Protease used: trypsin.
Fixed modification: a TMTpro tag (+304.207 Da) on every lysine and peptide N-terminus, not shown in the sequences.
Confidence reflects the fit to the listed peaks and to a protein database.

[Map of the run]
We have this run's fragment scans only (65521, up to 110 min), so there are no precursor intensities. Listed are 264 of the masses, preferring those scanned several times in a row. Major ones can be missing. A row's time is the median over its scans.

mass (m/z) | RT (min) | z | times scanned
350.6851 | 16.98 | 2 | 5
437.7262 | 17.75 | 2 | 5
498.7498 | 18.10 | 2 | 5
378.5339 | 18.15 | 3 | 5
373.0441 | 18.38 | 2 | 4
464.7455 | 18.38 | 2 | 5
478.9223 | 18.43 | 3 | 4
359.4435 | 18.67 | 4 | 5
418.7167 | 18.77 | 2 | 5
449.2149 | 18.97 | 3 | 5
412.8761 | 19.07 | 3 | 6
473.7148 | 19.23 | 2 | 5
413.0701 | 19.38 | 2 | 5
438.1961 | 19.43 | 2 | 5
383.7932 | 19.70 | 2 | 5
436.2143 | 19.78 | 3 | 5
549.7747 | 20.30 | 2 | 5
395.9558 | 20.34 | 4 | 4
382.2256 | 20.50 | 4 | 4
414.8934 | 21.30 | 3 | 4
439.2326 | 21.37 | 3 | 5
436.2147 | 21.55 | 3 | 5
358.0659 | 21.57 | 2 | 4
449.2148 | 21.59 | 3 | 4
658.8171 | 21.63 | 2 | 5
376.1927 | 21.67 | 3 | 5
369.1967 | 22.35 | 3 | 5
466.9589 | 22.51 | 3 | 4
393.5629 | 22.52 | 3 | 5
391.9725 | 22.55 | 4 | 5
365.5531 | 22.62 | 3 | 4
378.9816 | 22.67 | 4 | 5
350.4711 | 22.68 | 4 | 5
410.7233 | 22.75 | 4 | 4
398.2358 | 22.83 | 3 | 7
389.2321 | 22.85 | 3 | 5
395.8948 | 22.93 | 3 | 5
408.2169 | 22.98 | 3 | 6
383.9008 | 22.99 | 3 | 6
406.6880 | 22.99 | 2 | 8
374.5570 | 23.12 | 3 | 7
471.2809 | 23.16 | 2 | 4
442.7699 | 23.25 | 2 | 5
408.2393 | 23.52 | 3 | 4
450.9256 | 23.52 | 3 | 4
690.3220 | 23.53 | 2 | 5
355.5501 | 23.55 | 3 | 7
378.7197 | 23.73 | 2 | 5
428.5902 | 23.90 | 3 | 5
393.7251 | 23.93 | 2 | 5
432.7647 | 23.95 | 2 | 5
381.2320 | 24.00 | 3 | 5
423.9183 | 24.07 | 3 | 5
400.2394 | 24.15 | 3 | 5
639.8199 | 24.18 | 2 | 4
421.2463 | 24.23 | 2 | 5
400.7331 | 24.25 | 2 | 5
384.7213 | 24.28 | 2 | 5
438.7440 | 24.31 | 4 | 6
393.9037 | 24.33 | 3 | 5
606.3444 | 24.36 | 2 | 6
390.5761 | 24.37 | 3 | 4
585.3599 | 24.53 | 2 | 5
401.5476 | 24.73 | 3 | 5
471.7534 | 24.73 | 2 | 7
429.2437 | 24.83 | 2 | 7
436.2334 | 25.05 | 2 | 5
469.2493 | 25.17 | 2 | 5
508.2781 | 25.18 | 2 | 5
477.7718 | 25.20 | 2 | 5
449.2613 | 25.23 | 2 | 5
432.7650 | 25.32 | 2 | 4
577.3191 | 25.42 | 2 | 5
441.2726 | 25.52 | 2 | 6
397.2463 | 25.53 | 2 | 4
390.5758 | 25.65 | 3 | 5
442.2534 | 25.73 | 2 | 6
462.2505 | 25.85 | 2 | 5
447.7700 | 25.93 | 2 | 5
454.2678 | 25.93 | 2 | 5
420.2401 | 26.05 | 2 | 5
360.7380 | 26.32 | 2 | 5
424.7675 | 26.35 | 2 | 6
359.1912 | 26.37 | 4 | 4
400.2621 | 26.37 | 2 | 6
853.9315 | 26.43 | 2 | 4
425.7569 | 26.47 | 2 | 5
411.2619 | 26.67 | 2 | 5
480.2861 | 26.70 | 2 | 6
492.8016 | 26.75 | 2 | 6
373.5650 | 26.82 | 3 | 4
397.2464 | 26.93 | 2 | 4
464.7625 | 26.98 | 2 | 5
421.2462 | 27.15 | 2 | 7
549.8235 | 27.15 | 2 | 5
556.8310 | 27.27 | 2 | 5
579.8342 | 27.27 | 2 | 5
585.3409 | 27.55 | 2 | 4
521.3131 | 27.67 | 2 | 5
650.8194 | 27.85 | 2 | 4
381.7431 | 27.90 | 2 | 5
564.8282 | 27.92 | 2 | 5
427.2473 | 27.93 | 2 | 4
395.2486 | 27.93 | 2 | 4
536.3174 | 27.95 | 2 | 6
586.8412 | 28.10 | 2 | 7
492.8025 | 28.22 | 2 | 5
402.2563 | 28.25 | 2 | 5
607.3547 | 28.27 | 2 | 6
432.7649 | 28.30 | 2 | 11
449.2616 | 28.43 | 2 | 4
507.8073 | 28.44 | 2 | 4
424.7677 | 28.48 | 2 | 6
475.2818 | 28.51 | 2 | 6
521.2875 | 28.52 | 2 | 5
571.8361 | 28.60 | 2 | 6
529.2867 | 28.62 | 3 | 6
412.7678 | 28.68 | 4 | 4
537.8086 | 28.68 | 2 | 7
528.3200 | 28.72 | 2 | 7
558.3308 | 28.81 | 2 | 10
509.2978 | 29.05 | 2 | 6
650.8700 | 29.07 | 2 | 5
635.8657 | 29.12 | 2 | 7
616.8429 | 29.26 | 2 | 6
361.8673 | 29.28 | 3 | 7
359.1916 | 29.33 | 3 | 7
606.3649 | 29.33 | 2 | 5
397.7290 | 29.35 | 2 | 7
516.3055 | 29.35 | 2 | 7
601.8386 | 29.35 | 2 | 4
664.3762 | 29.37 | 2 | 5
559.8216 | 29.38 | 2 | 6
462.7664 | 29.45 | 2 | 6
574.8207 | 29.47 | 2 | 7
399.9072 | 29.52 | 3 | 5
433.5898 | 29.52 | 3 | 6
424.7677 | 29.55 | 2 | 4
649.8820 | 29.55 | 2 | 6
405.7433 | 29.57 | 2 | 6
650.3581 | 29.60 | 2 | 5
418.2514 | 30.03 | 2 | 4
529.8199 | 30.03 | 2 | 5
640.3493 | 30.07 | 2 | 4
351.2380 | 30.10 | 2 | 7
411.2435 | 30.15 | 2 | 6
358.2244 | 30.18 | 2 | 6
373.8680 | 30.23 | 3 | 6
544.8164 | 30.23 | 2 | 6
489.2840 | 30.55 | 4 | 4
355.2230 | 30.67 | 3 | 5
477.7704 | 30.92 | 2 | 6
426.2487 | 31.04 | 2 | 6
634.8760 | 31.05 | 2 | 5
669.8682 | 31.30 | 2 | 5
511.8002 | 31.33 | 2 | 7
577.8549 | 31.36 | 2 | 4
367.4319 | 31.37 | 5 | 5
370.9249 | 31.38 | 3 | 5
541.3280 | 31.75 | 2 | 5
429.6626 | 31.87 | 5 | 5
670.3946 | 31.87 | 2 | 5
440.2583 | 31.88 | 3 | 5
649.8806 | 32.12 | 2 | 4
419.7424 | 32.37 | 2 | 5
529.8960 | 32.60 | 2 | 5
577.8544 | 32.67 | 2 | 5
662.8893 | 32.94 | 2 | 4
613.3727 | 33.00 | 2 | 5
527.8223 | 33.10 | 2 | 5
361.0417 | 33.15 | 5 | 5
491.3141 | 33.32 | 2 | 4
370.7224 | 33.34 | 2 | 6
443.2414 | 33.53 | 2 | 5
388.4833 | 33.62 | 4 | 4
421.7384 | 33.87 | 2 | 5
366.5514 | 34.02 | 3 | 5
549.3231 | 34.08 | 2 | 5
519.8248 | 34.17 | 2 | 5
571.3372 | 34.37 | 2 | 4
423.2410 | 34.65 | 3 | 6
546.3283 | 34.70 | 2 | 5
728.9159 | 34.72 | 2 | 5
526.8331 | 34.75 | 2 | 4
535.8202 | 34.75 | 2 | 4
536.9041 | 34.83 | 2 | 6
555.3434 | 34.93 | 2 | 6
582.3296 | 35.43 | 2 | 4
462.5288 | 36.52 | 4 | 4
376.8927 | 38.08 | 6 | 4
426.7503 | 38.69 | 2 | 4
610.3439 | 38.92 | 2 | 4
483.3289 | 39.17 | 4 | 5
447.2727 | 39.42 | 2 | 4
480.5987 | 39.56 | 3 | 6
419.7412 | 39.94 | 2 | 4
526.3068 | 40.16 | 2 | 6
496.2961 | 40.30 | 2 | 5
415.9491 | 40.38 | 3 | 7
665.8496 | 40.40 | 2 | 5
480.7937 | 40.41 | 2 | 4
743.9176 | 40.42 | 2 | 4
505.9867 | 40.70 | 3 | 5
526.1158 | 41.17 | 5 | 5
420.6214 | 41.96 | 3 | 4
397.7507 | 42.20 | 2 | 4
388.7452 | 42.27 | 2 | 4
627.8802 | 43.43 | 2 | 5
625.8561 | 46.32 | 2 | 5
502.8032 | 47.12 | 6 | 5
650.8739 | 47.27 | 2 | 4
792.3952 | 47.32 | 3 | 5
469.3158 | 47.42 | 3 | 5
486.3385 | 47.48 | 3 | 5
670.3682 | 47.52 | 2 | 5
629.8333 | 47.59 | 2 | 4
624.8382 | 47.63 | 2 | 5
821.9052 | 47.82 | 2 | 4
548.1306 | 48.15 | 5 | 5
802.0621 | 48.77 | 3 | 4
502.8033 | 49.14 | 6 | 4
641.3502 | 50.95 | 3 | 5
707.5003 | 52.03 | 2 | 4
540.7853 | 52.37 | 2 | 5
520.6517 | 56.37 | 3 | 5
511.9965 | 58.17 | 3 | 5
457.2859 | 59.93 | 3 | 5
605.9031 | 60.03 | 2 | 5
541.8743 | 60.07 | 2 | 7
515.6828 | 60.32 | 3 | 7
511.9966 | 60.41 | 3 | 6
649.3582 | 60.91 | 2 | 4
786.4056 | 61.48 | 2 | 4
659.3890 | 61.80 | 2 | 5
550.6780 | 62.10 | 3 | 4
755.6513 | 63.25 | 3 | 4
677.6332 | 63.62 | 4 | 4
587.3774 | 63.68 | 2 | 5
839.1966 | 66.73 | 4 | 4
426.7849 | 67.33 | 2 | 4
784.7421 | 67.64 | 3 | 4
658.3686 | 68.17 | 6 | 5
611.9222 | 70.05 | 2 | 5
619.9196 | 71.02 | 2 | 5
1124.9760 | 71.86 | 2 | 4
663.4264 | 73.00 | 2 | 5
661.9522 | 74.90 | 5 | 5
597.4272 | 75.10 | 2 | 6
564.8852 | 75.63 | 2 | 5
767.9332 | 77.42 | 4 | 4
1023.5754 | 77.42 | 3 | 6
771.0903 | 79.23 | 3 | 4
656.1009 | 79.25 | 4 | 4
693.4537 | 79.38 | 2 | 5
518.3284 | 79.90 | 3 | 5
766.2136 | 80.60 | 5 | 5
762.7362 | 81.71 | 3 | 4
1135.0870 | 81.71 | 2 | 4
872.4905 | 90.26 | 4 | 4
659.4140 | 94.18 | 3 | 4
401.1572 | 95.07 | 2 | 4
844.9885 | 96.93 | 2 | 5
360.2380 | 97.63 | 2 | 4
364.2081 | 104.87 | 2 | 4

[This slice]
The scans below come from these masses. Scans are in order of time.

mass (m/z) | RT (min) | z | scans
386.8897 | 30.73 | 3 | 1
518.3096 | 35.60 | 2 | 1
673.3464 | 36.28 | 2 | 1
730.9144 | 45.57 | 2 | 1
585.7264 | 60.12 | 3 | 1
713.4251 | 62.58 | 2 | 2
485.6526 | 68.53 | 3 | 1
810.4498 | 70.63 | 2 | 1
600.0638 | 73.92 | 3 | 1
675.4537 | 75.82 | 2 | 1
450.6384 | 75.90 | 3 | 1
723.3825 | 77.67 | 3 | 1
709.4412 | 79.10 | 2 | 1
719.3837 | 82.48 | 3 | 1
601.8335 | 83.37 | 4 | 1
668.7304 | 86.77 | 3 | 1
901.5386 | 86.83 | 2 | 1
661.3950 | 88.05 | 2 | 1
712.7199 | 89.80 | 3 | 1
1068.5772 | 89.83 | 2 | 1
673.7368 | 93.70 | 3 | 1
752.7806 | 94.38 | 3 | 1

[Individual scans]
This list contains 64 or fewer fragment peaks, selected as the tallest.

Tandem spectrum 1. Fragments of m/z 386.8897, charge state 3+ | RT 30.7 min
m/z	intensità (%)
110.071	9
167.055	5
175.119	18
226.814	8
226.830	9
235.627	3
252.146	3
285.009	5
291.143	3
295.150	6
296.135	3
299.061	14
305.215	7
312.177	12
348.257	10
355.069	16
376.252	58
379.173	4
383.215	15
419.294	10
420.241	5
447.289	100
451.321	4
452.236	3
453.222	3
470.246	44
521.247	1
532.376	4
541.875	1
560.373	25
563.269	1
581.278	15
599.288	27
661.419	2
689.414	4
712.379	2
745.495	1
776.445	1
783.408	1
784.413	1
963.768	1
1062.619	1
Labelled peaks: y1 +R at 175.119, y2 +H at 312.177, y3 +A at 383.215, y4 +S at 470.246, y4++ at 235.627, y5 +E at 599.288, y6 +L at 712.379, y7 +A at 783.408, b1 +A at 376.252, b2 +A at 447.289, b3 +L at 560.373, b4 +E at 689.414, b5 +S at 776.445, y2-NH3 at 295.150, y4-H2O at 452.236, y4-NH3 at 453.222, y5-H2O at 581.278, y5-H2O++ at 291.143, a1 at 348.257, a2 at 419.294, a3 at 532.376, a4 at 661.419, internal SAH at 296.135, imm. H at 110.071, whole tag at 305.215
Top candidate: AALESAHR (near certain, 99%)

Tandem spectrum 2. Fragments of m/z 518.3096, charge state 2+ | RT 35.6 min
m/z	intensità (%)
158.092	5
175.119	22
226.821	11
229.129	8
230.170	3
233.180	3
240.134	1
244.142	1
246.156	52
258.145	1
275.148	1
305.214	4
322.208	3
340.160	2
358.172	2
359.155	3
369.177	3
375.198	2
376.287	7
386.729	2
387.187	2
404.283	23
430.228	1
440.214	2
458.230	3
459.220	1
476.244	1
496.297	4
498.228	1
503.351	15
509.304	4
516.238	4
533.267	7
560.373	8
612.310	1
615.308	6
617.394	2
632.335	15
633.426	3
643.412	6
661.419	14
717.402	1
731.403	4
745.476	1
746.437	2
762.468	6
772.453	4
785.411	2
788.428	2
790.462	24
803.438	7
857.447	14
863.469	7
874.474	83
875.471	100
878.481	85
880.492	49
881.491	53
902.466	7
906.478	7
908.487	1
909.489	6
Labelled peaks: y1 +R at 175.119, y2 +A at 246.156, y3 +E at 375.198, y4 +T at 476.244, y5 +G at 533.267, y6 +V at 632.335, b1 +V at 404.283, b2 +V at 503.351, b3 +G at 560.373, b4 +T at 661.419, b5 +E at 790.462, y1-NH3 at 158.092, y2-NH3 at 229.129, y3-NH3 at 358.172, y4-H2O at 458.230, y4-NH3 at 459.220, y5-NH3 at 516.238, y6-NH3 at 615.308, b4-H2O at 643.412, b5-H2O at 772.453, a1 at 376.287, a4 at 633.426, a5 at 762.468, p-H2O++ at 509.304, internal VGT-H2O at 240.134, internal VGT at 258.145, internal GTEA at 359.155, internal VGTE at 387.187, whole tag at 305.214
Top candidate: VVGTEAR (near certain, 99%)

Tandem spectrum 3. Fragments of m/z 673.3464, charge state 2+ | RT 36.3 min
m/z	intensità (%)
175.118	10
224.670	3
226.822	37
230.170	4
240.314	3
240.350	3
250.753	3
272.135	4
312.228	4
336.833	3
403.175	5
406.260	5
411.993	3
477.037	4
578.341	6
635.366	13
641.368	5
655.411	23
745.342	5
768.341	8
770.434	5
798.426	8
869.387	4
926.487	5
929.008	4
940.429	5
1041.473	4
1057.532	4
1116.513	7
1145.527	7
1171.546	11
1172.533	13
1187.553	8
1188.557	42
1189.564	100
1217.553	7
Labelled peaks: y1 +R at 175.118, y6 at 768.341, y7 +T at 869.387, y8 +A at 940.429, b1 +T at 406.260, b3 +AT at 578.341, b4 +G at 635.366, b5 +Y at 798.426, b6 +Q at 926.487, b7 +M at 1057.532, y2-NH3 at 272.135, y3-NH3 at 403.175, a5 at 770.434
Top candidate: TATGYQMNR (near certain, 99%)

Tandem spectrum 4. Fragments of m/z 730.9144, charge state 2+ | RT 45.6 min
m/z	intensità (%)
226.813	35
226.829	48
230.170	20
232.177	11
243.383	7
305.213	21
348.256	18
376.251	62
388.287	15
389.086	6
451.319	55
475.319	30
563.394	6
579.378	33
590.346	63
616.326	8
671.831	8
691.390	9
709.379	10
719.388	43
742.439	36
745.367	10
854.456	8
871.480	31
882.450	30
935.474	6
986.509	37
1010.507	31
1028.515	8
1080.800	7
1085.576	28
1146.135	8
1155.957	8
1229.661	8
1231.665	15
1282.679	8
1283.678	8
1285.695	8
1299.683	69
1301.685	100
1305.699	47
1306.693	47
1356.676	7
Labelled peaks: y1 +K at 451.319, y2 +Q at 579.378, y3 +Y at 742.439, y4 +E at 871.480, y5 +D at 986.509, y6 +V at 1085.576, b1 +A at 376.251, b2 +V at 475.319, b3 +D at 590.346, b4 +E at 719.388, b5 +Y at 882.450, b6 +Q at 1010.507, y4-NH3 at 854.456, a1 at 348.256, a4 at 691.390, whole tag at 305.213
Top candidate: AVDEYQK (near certain, 99%)

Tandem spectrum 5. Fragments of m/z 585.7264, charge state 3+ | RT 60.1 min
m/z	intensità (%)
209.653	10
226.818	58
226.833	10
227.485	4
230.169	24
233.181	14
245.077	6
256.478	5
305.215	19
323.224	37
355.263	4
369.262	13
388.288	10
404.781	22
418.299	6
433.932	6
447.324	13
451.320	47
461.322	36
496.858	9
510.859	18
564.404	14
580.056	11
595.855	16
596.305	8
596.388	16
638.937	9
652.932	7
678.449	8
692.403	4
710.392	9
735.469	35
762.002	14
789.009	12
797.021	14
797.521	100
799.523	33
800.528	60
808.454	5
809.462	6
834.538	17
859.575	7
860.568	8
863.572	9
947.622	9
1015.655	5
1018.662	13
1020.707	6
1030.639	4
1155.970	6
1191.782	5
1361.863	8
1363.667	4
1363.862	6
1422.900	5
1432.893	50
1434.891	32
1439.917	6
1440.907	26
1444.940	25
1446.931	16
Labelled peaks: y1 +K at 451.320, y2 +L at 564.404, y3 +N at 678.449, y4 +G at 735.469, y5 +V at 834.538, y6 +L at 947.622, y7 +A at 1018.662, b1++ +K at 369.262, b2++ +A at 404.781, b3++ +L at 461.322, b4 +V at 1020.707, b4++ at 510.859, b6 +GN at 1191.782, b6++ at 596.388, b7++ +L at 652.932, p-NH3+++ at 580.056, whole tag at 305.215
Top candidate: KALVGNLK (near certain, 99%)

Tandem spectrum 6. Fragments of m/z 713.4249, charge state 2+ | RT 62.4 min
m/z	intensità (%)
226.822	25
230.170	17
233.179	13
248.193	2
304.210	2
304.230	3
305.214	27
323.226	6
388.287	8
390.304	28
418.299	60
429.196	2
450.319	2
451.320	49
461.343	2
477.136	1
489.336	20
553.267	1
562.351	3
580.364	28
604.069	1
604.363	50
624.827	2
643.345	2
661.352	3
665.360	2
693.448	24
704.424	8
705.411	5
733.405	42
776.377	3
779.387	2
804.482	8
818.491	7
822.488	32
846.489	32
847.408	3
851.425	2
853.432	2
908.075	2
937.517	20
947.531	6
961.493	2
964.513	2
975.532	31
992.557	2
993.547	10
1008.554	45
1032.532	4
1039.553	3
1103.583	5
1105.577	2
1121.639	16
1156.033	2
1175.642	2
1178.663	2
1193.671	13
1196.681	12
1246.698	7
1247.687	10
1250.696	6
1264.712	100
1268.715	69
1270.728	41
Labelled peaks: y1 +K at 451.320, y2 +E at 580.364, y3 +L at 693.448, y4 +E at 822.488, y5 +D at 937.517, y6 +A at 1008.554, b1 +I at 418.299, b2 +A at 489.336, b3 +D at 604.363, b4 +E at 733.405, b5 +L at 846.489, b6 +E at 975.532, y2-H2O at 562.351, y4-H2O at 804.482, a1 at 390.304, a2 at 461.343, a4 at 705.411, a5 at 818.491, a6 at 947.531, p-H2O++ at 704.424, internal ADEL at 429.196, whole tag at 305.214
Top candidate: IADELEK (near certain, 99%)

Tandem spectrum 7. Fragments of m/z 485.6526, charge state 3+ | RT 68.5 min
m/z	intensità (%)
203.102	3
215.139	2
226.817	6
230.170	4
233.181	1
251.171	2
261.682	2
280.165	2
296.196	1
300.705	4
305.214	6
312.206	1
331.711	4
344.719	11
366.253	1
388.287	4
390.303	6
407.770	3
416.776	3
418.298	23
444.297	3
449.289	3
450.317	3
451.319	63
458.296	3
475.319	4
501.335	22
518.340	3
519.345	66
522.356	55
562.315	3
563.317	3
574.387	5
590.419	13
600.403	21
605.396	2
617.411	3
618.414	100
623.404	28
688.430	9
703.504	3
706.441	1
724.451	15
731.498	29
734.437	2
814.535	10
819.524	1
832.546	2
Labelled peaks: y1 +K at 451.319, y2 +A at 522.356, y2++ at 261.682, y3 +T at 623.404, y3++ at 312.206, y4 +T at 724.451, b1 +I at 418.298, b2 +T at 519.345, b3 +V at 618.414, b4 +L at 731.498, b5 +T at 832.546, y3-H2O at 605.396, y4-H2O at 706.441, y5-H2O at 819.524, b2-H2O at 501.335, b3-H2O at 600.403, b5-H2O at 814.535, a1 at 390.303, a3 at 590.419, a4 at 703.504, internal TT at 203.102, internal LT at 215.139, whole tag at 305.214
Top candidate: ITVLTTAK (near certain, 99%)

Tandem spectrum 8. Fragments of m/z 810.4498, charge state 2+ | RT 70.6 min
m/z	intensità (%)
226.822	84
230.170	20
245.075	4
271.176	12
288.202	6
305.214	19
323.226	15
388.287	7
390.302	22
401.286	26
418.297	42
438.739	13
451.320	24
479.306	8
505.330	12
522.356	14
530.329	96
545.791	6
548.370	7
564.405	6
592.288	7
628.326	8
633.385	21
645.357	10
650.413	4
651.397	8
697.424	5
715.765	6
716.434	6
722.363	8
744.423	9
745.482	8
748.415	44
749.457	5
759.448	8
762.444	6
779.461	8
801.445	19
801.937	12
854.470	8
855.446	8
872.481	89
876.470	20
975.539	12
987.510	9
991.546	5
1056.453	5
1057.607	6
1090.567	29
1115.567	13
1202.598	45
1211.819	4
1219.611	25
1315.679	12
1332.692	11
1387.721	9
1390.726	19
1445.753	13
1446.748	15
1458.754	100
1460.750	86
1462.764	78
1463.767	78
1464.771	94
Labelled peaks: y2 +LR at 288.202, y3 +I at 401.286, y4 +E at 530.329, y5 +D at 645.357, y6 +V at 744.423, y7 +Q at 872.481, y8 +D at 987.510, y9 +Q at 1115.567, y10 +S at 1202.598, b1 +L at 418.297, b2 +S at 505.330, b3 +Q at 633.385, b4 +D at 748.415, b5 +Q at 876.470, b6 +V at 975.539, b7 +D at 1090.567, b8 +E at 1219.611, b9 +I at 1332.692, y2-NH3 at 271.176, y5-NH3 at 628.326, y7-H2O at 854.470, y7-NH3 at 855.446, b9-NH3 at 1315.679, a1 at 390.302, p-H2O++ at 801.445, p-NH3++ at 801.937, internal DE at 245.075, whole tag at 305.214
Top candidate: LSQDQVDEILR (near certain, 99%)

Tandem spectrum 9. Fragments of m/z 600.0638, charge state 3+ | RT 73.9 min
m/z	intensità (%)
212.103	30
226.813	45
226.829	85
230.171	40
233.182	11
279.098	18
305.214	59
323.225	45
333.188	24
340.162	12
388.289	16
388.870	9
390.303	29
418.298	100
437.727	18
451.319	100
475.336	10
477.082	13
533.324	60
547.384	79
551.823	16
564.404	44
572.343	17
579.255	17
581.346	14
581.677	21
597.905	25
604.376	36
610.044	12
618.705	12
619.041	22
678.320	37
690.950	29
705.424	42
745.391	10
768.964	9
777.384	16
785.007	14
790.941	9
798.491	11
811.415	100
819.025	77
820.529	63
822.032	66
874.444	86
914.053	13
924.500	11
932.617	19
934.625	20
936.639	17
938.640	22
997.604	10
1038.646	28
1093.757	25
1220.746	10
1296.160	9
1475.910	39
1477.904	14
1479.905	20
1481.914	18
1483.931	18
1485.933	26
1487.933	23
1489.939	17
Labelled peaks: y1 +K at 451.319, y4 +PLK at 1093.757, y4++ at 547.384, y5++ +T at 597.905, y6++ +W at 690.950, b1 +L at 418.298, b2 +W at 604.376, b3 +T at 705.424, a1 at 390.303, whole tag at 305.214
Top candidate: LWTPLKK (toss-up, 50%)

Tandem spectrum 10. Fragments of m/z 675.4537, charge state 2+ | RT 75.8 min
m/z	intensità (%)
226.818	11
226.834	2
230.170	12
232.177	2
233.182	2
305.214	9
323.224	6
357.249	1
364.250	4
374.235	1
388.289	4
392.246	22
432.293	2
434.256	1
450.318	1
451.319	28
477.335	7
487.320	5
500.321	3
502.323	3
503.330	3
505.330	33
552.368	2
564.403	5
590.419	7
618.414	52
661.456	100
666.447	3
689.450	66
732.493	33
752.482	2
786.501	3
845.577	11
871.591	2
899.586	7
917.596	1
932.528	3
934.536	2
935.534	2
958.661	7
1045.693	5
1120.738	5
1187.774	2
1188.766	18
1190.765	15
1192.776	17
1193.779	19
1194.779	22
Labelled peaks: y1 +K at 451.319, y2 +L at 564.403, y3 +P at 661.456, y4 +A at 732.493, y5 +L at 845.577, y6 +L at 958.661, b1 +S at 392.246, b2 +L at 505.330, b3 +L at 618.414, b4 +A at 689.450, b5 +P at 786.501, b6 +L at 899.586, b2-H2O at 487.320, a1 at 364.250, a2 at 477.335, a3 at 590.419, a6 at 871.591, p-H2O++ at 666.447, whole tag at 305.214
Top candidate: SLLAPLK (near certain, 99%)

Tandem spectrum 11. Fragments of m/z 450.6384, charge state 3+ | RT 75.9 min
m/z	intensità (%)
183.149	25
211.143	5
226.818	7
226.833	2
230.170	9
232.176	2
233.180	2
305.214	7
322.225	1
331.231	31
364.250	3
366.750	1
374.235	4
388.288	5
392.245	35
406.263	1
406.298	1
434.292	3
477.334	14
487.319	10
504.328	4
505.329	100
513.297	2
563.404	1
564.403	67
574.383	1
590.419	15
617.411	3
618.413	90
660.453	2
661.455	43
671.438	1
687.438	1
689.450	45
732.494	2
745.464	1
Same neutral mass as scan 10, in a different charge state and at about the same time. Recurring here: that scan's b1, b2, b3, b4, y2, y3 and y4.
Labelled peaks: y2 +LK at 564.403, y3 +P at 661.455, y3++ at 331.231, y4 +A at 732.494, y4++ at 366.750, b1 +S at 392.245, b2 +L at 505.329, b3 +L at 618.413, b4 +A at 689.450, y1-NH3 at 434.292, b2-H2O at 487.319, b4-H2O at 671.438, a1 at 364.250, a2 at 477.334, a3 at 590.419, internal PL-CO at 183.149, internal PL at 211.143, whole tag at 305.214
Top candidate: SLLAPLK (very likely, 95%)

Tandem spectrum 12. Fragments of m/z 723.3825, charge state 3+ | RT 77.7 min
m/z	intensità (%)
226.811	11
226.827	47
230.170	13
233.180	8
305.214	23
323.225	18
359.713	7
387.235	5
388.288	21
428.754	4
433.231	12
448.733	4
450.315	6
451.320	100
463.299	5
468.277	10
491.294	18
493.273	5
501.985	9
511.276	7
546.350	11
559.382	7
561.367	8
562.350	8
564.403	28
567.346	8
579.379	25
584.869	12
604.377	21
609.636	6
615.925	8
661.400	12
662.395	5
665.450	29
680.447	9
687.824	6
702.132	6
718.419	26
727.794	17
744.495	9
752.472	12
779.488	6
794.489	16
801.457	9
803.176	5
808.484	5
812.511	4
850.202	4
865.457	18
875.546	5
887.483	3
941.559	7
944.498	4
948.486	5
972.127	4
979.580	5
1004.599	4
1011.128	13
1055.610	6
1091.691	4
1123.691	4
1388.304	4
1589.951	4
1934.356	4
Labelled peaks: y1 +K at 451.320, y2 +I at 564.403, y3 +T at 665.450, y4 +E at 794.489, y5 +F at 941.559, y6 +N at 1055.610, b1 +W at 491.294, b2 +L at 604.377, b3 +G at 661.400, b4 +G at 718.419, b5 +M(ox) at 865.457, b5-CH4SO at 801.457, b6-CH4SO at 948.486, a1 at 463.299, whole tag at 305.214
Top candidate: WLGGM(ox)M(ox)TNFETIK (near certain, 99%)

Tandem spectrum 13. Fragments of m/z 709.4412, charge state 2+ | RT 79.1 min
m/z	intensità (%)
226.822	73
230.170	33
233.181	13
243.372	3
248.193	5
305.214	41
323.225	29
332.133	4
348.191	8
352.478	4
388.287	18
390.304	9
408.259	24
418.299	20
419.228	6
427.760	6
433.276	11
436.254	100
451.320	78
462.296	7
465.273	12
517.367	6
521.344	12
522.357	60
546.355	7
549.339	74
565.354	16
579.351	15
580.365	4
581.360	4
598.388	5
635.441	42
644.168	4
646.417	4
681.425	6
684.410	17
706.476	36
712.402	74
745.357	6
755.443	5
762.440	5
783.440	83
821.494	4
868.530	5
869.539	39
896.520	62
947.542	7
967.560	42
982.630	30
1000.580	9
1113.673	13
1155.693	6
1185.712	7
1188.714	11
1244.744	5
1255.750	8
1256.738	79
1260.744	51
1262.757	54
Labelled peaks: y1 +K at 451.320, y2 +A at 522.357, y3 +L at 635.441, y4 +A at 706.476, y5 +Y at 869.539, y6 +L at 982.630, b1 +M at 436.254, b2 +L at 549.339, b3 +Y at 712.402, b4 +A at 783.440, b5 +L at 896.520, b6 +A at 967.560, a1 at 408.259, a2 at 521.344, a3 at 684.410, a4 at 755.443, a5 at 868.530, internal LYA at 348.191, internal YALA at 419.228, whole tag at 305.214
Top candidate: MLYALAK (near certain, 99%)

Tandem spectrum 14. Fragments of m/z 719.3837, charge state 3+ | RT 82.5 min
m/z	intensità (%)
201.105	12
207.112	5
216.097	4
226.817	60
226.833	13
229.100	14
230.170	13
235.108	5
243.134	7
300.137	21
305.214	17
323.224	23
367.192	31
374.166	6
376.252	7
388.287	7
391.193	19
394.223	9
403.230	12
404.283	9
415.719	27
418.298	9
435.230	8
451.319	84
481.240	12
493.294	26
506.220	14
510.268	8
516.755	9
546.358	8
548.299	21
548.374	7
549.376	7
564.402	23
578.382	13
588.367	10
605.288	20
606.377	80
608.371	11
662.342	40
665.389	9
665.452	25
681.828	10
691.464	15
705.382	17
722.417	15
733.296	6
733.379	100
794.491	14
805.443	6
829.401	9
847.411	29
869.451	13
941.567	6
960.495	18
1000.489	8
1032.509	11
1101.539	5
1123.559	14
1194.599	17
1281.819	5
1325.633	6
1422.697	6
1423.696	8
Against scan 12, this peptide measures about 12.00 Da lighter. The peaks in common include that scan's y1, y2, y3, y4 and y5.
Labelled peaks: y1 +K at 451.319, y2 +I at 564.402, y3 +T at 665.452, y4 +E at 794.491, y5 +F at 941.567, b2 +W(kyn)L at 608.371, b3 +G at 665.389, b4 +G at 722.417, b5 +M(ox) at 869.451, b6 +M at 1000.489, b7 +T at 1101.539, whole tag at 305.214
Top candidate: W(kyn)LGGM(ox)MTNFETIK (very likely, 85%)

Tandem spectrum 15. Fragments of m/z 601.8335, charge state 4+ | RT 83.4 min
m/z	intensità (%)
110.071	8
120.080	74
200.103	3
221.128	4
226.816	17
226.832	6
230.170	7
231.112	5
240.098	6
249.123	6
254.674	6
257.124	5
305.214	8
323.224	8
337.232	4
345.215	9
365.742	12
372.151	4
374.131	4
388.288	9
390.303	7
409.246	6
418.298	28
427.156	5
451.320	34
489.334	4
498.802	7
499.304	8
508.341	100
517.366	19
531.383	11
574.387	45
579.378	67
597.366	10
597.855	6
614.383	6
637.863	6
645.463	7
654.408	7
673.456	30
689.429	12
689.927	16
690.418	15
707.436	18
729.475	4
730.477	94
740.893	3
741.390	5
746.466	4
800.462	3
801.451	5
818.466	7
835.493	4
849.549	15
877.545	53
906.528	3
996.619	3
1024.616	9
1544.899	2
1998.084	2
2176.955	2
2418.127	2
Labelled peaks: y1 +K at 451.320, y2 +G at 508.341, y2++ at 254.674, y3 +A at 579.378, y4 +Q at 707.436, y5 +Q at 835.493, y6 +A at 906.528, b1 +L at 418.298, b2 +V at 517.366, b3 +G at 574.387, b4 +V at 673.456, b5 +G at 730.477, b6 +F at 877.545, b7 +F at 1024.616, y4-H2O at 689.429, y5-NH3 at 818.466, a1 at 390.303, a4 at 645.463, a6 at 849.549, a7 at 996.619, internal AQ at 200.103, internal FT-CO at 221.128, internal FT-H2O at 231.112, internal FT at 249.123, internal QQ at 257.124, internal N(deam)GAQ at 372.151, imm. F at 120.080, whole tag at 305.214
Top candidate: LVGVGFFTSGGN(deam)GAQQAGK (very likely, 90%)

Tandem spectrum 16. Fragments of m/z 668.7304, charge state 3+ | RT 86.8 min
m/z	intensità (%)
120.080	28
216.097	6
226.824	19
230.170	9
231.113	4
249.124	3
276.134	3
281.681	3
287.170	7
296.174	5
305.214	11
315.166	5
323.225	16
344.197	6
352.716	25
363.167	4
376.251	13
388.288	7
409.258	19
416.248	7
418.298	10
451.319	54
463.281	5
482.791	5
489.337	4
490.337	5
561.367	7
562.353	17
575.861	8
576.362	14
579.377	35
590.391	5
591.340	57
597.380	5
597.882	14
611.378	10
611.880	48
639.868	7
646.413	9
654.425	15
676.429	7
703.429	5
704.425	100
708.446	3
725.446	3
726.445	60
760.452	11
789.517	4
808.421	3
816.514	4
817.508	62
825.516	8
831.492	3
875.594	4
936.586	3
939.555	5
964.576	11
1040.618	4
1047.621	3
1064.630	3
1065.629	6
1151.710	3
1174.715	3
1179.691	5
Labelled peaks: y1 +K at 451.319, y2 +Q at 579.377, y3 +F at 726.445, y4 +V at 825.516, y5 +N at 939.555, b1 +A at 376.251, b2 +S at 463.281, b3 +Q at 591.340, b4 +L at 704.425, b5 +L at 817.508, b6 +F at 964.576, b7 +T at 1065.629, y2-H2O at 561.367, y2-NH3 at 562.353, y2-NH3++ at 281.681, b7-H2O at 1047.621, a4 at 676.429, a5 at 789.517, a6 at 936.586, internal SQ at 216.097, internal FT-H2O at 231.113, internal FT at 249.124, internal FQ at 276.134, internal TNV at 315.166, internal FTN at 363.167, imm. F at 120.080, whole tag at 305.214
Top candidate: ASQLLFTNVFQK (near certain, 99%)

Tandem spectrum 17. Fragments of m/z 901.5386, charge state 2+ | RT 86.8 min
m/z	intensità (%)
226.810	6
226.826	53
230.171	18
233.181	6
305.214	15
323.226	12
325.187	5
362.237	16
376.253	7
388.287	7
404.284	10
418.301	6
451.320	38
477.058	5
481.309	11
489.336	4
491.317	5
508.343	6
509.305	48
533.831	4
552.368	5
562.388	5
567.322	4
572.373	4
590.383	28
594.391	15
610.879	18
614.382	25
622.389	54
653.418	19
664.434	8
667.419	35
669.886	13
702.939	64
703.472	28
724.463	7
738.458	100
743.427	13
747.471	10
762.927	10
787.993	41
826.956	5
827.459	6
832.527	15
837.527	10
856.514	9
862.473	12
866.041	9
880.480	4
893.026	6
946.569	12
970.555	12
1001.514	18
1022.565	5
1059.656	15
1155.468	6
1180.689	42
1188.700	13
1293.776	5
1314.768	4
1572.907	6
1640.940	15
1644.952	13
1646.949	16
Labelled peaks: y1 +K at 451.320, y2 +Y at 614.382, y3 +E at 743.427, y4 +L at 856.514, y5 +N at 970.555, y7 +PL at 1180.689, y8 +L at 1293.776, b1 +G at 362.237, b2 +F at 509.305, b3 +L at 622.389, b5 +PL at 832.527, b6 +N at 946.569, b7 +L at 1059.656, b8 +E at 1188.700, a2 at 481.309, a3 at 594.391, p-NH3++ at 893.026, internal PLN at 325.187, whole tag at 305.214
Top candidate: GFLPLNLEYK (near certain, 99%)

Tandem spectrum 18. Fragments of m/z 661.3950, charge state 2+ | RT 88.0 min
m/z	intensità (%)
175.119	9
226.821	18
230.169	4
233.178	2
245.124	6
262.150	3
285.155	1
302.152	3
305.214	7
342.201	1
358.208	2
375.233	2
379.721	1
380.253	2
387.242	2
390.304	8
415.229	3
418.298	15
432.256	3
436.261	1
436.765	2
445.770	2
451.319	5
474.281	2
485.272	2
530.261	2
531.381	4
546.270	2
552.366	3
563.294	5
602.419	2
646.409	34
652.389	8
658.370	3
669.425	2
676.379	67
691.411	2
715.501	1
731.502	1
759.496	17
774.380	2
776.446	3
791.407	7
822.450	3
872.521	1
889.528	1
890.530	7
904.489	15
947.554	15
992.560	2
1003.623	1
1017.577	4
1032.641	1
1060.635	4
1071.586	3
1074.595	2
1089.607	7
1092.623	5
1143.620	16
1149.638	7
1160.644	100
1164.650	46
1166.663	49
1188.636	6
Labelled peaks: y1 +R at 175.119, y2 +S at 262.150, y3 +L at 375.233, y4 +G at 432.256, y5 +M at 563.294, y6 +I at 676.379, y7 +D at 791.407, y8 +L at 904.489, b1 +I at 418.298, b2 +L at 531.381, b3 +D at 646.409, b4 +I at 759.496, b5 +M at 890.530, b6 +G at 947.554, b7 +L at 1060.635, y2-NH3 at 245.124, y3-NH3 at 358.208, y4-NH3 at 415.229, y5-NH3 at 546.270, y6-H2O at 658.370, y7-NH3 at 774.380, b5-H2O at 872.521, a1 at 390.304, a7 at 1032.641, p-H2O++ at 652.389, internal IMG at 302.152, internal LDI at 342.201, whole tag at 305.214
Top candidate: ILDIMGLSR (near certain, 99%)

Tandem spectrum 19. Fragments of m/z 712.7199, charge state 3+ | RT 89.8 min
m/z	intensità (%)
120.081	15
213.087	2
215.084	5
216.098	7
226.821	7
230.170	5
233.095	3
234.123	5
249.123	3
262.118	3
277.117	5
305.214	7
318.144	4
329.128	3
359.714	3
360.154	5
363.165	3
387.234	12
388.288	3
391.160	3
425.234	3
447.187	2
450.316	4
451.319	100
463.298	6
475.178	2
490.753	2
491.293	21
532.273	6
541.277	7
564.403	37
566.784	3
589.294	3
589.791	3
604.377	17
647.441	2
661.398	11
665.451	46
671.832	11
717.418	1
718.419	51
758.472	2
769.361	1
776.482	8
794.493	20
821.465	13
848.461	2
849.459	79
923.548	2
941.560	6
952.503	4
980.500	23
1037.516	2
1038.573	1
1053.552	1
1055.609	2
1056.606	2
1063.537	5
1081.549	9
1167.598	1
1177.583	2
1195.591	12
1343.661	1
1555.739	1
Against scan 12, the neutral mass is about 31.99 Da lighter. Shared peaks include scan 12's b3, b4, y1, y2, y3, y4, y5 and y6.
Labelled peaks: y1 +K at 451.319, y2 +I at 564.403, y3 +T at 665.451, y4 +E at 794.493, y5 +F at 941.560, y6 +N at 1055.609, b1 +W at 491.293, b2 +L at 604.377, b3 +G at 661.398, b4 +G at 718.419, b5 +M at 849.459, b6 +M at 980.500, b7 +T at 1081.549, b8 +N at 1195.591, y3-H2O at 647.441, y4-H2O at 776.482, y5-H2O at 923.548, y6-NH3 at 1038.573, b7-H2O at 1063.537, b8-H2O at 1177.583, a1 at 463.298, a5 at 821.465, a6 at 952.503, a7 at 1053.552, a8 at 1167.598, internal MT-H2O at 215.084, internal TN at 216.098, internal MT at 233.095, internal NF-CO at 234.123, internal FE-CO at 249.123, internal NF at 262.118, internal FE at 277.117, internal TNF at 363.165, internal NFE at 391.160, imm. F at 120.081, whole tag at 305.214, y6 13C at 1056.606
Top candidate: WLGGMMTNFETIK (near certain, 99%)

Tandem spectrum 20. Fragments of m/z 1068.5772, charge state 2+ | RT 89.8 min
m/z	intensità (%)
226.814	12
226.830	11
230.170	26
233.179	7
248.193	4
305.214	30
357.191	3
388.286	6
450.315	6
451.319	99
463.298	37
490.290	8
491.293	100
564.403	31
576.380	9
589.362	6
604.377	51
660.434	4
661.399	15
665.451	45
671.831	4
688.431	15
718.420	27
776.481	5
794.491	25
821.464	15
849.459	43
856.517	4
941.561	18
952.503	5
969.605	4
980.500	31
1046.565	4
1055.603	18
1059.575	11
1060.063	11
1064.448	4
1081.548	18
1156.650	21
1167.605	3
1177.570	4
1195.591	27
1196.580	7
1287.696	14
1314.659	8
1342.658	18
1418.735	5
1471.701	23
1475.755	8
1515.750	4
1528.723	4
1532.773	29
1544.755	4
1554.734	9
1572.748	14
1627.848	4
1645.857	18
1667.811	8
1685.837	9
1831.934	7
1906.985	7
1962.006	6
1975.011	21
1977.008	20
Same neutral mass as scan 19, in a different charge state and at about the same time. Shared peaks include scan 19's b7, b8, y1, y2, y3, y4, y5 and y6.
Labelled peaks: y1 +K at 451.319, y2 +I at 564.403, y3 +T at 665.451, y4 +E at 794.491, y5 +F at 941.561, y6 +N at 1055.603, y7 +T at 1156.650, y8 +M at 1287.696, y9 +M at 1418.735, y10 +G at 1475.755, y11 +G at 1532.773, y12 +L at 1645.857, b1 +W at 491.293, b2 +L at 604.377, b3 +G at 661.399, b4 +G at 718.420, b5 +M at 849.459, b6 +M at 980.500, b7 +T at 1081.548, b8 +N at 1195.591, b9 +F at 1342.658, b10 +E at 1471.701, b11 +T at 1572.748, b12 +I at 1685.837, y4-H2O at 776.481, y11-NH3 at 1515.750, y12-H2O at 1627.848, b8-H2O at 1177.570, b11-H2O at 1554.734, b12-H2O at 1667.811, a1 at 463.298, a2 at 576.380, a5 at 821.464, a6 at 952.503, a9 at 1314.659, a11 at 1544.755, p-H2O++ at 1059.575, p-NH3++ at 1060.063, whole tag at 305.214
Top candidate: WLGGMMTNFETIK (near certain, 99%)

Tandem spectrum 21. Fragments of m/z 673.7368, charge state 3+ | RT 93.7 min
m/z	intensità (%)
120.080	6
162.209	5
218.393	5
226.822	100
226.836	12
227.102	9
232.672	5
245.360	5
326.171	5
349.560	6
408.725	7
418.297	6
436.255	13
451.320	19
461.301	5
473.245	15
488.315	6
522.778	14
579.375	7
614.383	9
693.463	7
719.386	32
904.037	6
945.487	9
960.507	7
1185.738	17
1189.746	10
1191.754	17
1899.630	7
Labelled peaks: y1 +K at 451.320, y2 +Q at 579.375, b1 +M at 436.255, b3 +PW at 719.386, b5 +PE at 945.487, internal PEV at 326.171
Top candidate: MPWPEVVALLQK (very likely, 90%)

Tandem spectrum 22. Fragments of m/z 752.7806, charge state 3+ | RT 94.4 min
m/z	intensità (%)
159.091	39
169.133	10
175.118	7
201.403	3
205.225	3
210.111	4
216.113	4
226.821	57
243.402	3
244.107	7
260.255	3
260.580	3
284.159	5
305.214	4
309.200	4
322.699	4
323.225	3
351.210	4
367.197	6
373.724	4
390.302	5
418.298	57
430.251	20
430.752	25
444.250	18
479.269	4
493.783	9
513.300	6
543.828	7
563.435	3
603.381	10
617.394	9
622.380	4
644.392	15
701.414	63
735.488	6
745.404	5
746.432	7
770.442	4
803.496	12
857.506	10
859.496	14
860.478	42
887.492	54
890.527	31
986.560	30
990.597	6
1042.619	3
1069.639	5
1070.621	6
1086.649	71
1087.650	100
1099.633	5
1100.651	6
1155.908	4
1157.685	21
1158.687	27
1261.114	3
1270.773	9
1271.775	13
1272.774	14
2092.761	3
Labelled peaks: y1 +R at 175.118, y5 at 603.381, y7 +TV at 803.496, y8 +S at 890.527, y10 +PV at 1086.649, y10++ at 543.828, y11 +A at 1157.685, y12 +I at 1270.773, b1 +L at 418.298, b3 +PE at 644.392, b4 +G at 701.414, b5 +W at 887.492, b6 +V at 986.560, a1 at 390.302, a5 at 859.496, internal GW-CO at 216.113, internal GW at 244.107, internal PVS at 284.159, imm. W at 159.091, whole tag at 305.214, y11 13C at 1158.687, y12 13C at 1271.775, y12 13C2 at 1272.774
Top candidate: LPEGWVIAPVSTVTTLIR (near certain, 99%)

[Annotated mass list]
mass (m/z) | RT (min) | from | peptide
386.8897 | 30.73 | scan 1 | AALESAHR
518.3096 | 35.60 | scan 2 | VVGTEAR
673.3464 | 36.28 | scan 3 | TATGYQMNR
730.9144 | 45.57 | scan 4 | AVDEYQK
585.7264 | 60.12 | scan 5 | KALVGNLK
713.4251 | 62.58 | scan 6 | IADELEK
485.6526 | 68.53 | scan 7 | ITVLTTAK
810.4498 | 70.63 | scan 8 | LSQDQVDEILR
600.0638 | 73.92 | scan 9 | LWTPLKK (uncertain)
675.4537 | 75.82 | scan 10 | SLLAPLK
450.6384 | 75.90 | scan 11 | SLLAPLK
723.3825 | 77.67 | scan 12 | WLGGM(ox)M(ox)TNFETIK
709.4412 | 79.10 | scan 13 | MLYALAK
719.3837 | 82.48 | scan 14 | W(kyn)LGGM(ox)MTNFETIK
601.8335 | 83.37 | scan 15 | LVGVGFFTSGGN(deam)GAQQAGK
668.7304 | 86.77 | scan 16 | ASQLLFTNVFQK
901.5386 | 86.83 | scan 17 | GFLPLNLEYK
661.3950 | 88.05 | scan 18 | ILDIMGLSR
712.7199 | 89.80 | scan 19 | WLGGMMTNFETIK
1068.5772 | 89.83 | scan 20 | WLGGMMTNFETIK
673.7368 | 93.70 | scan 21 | MPWPEVVALLQK
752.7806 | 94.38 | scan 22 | LPEGWVIAPVSTVTTLIR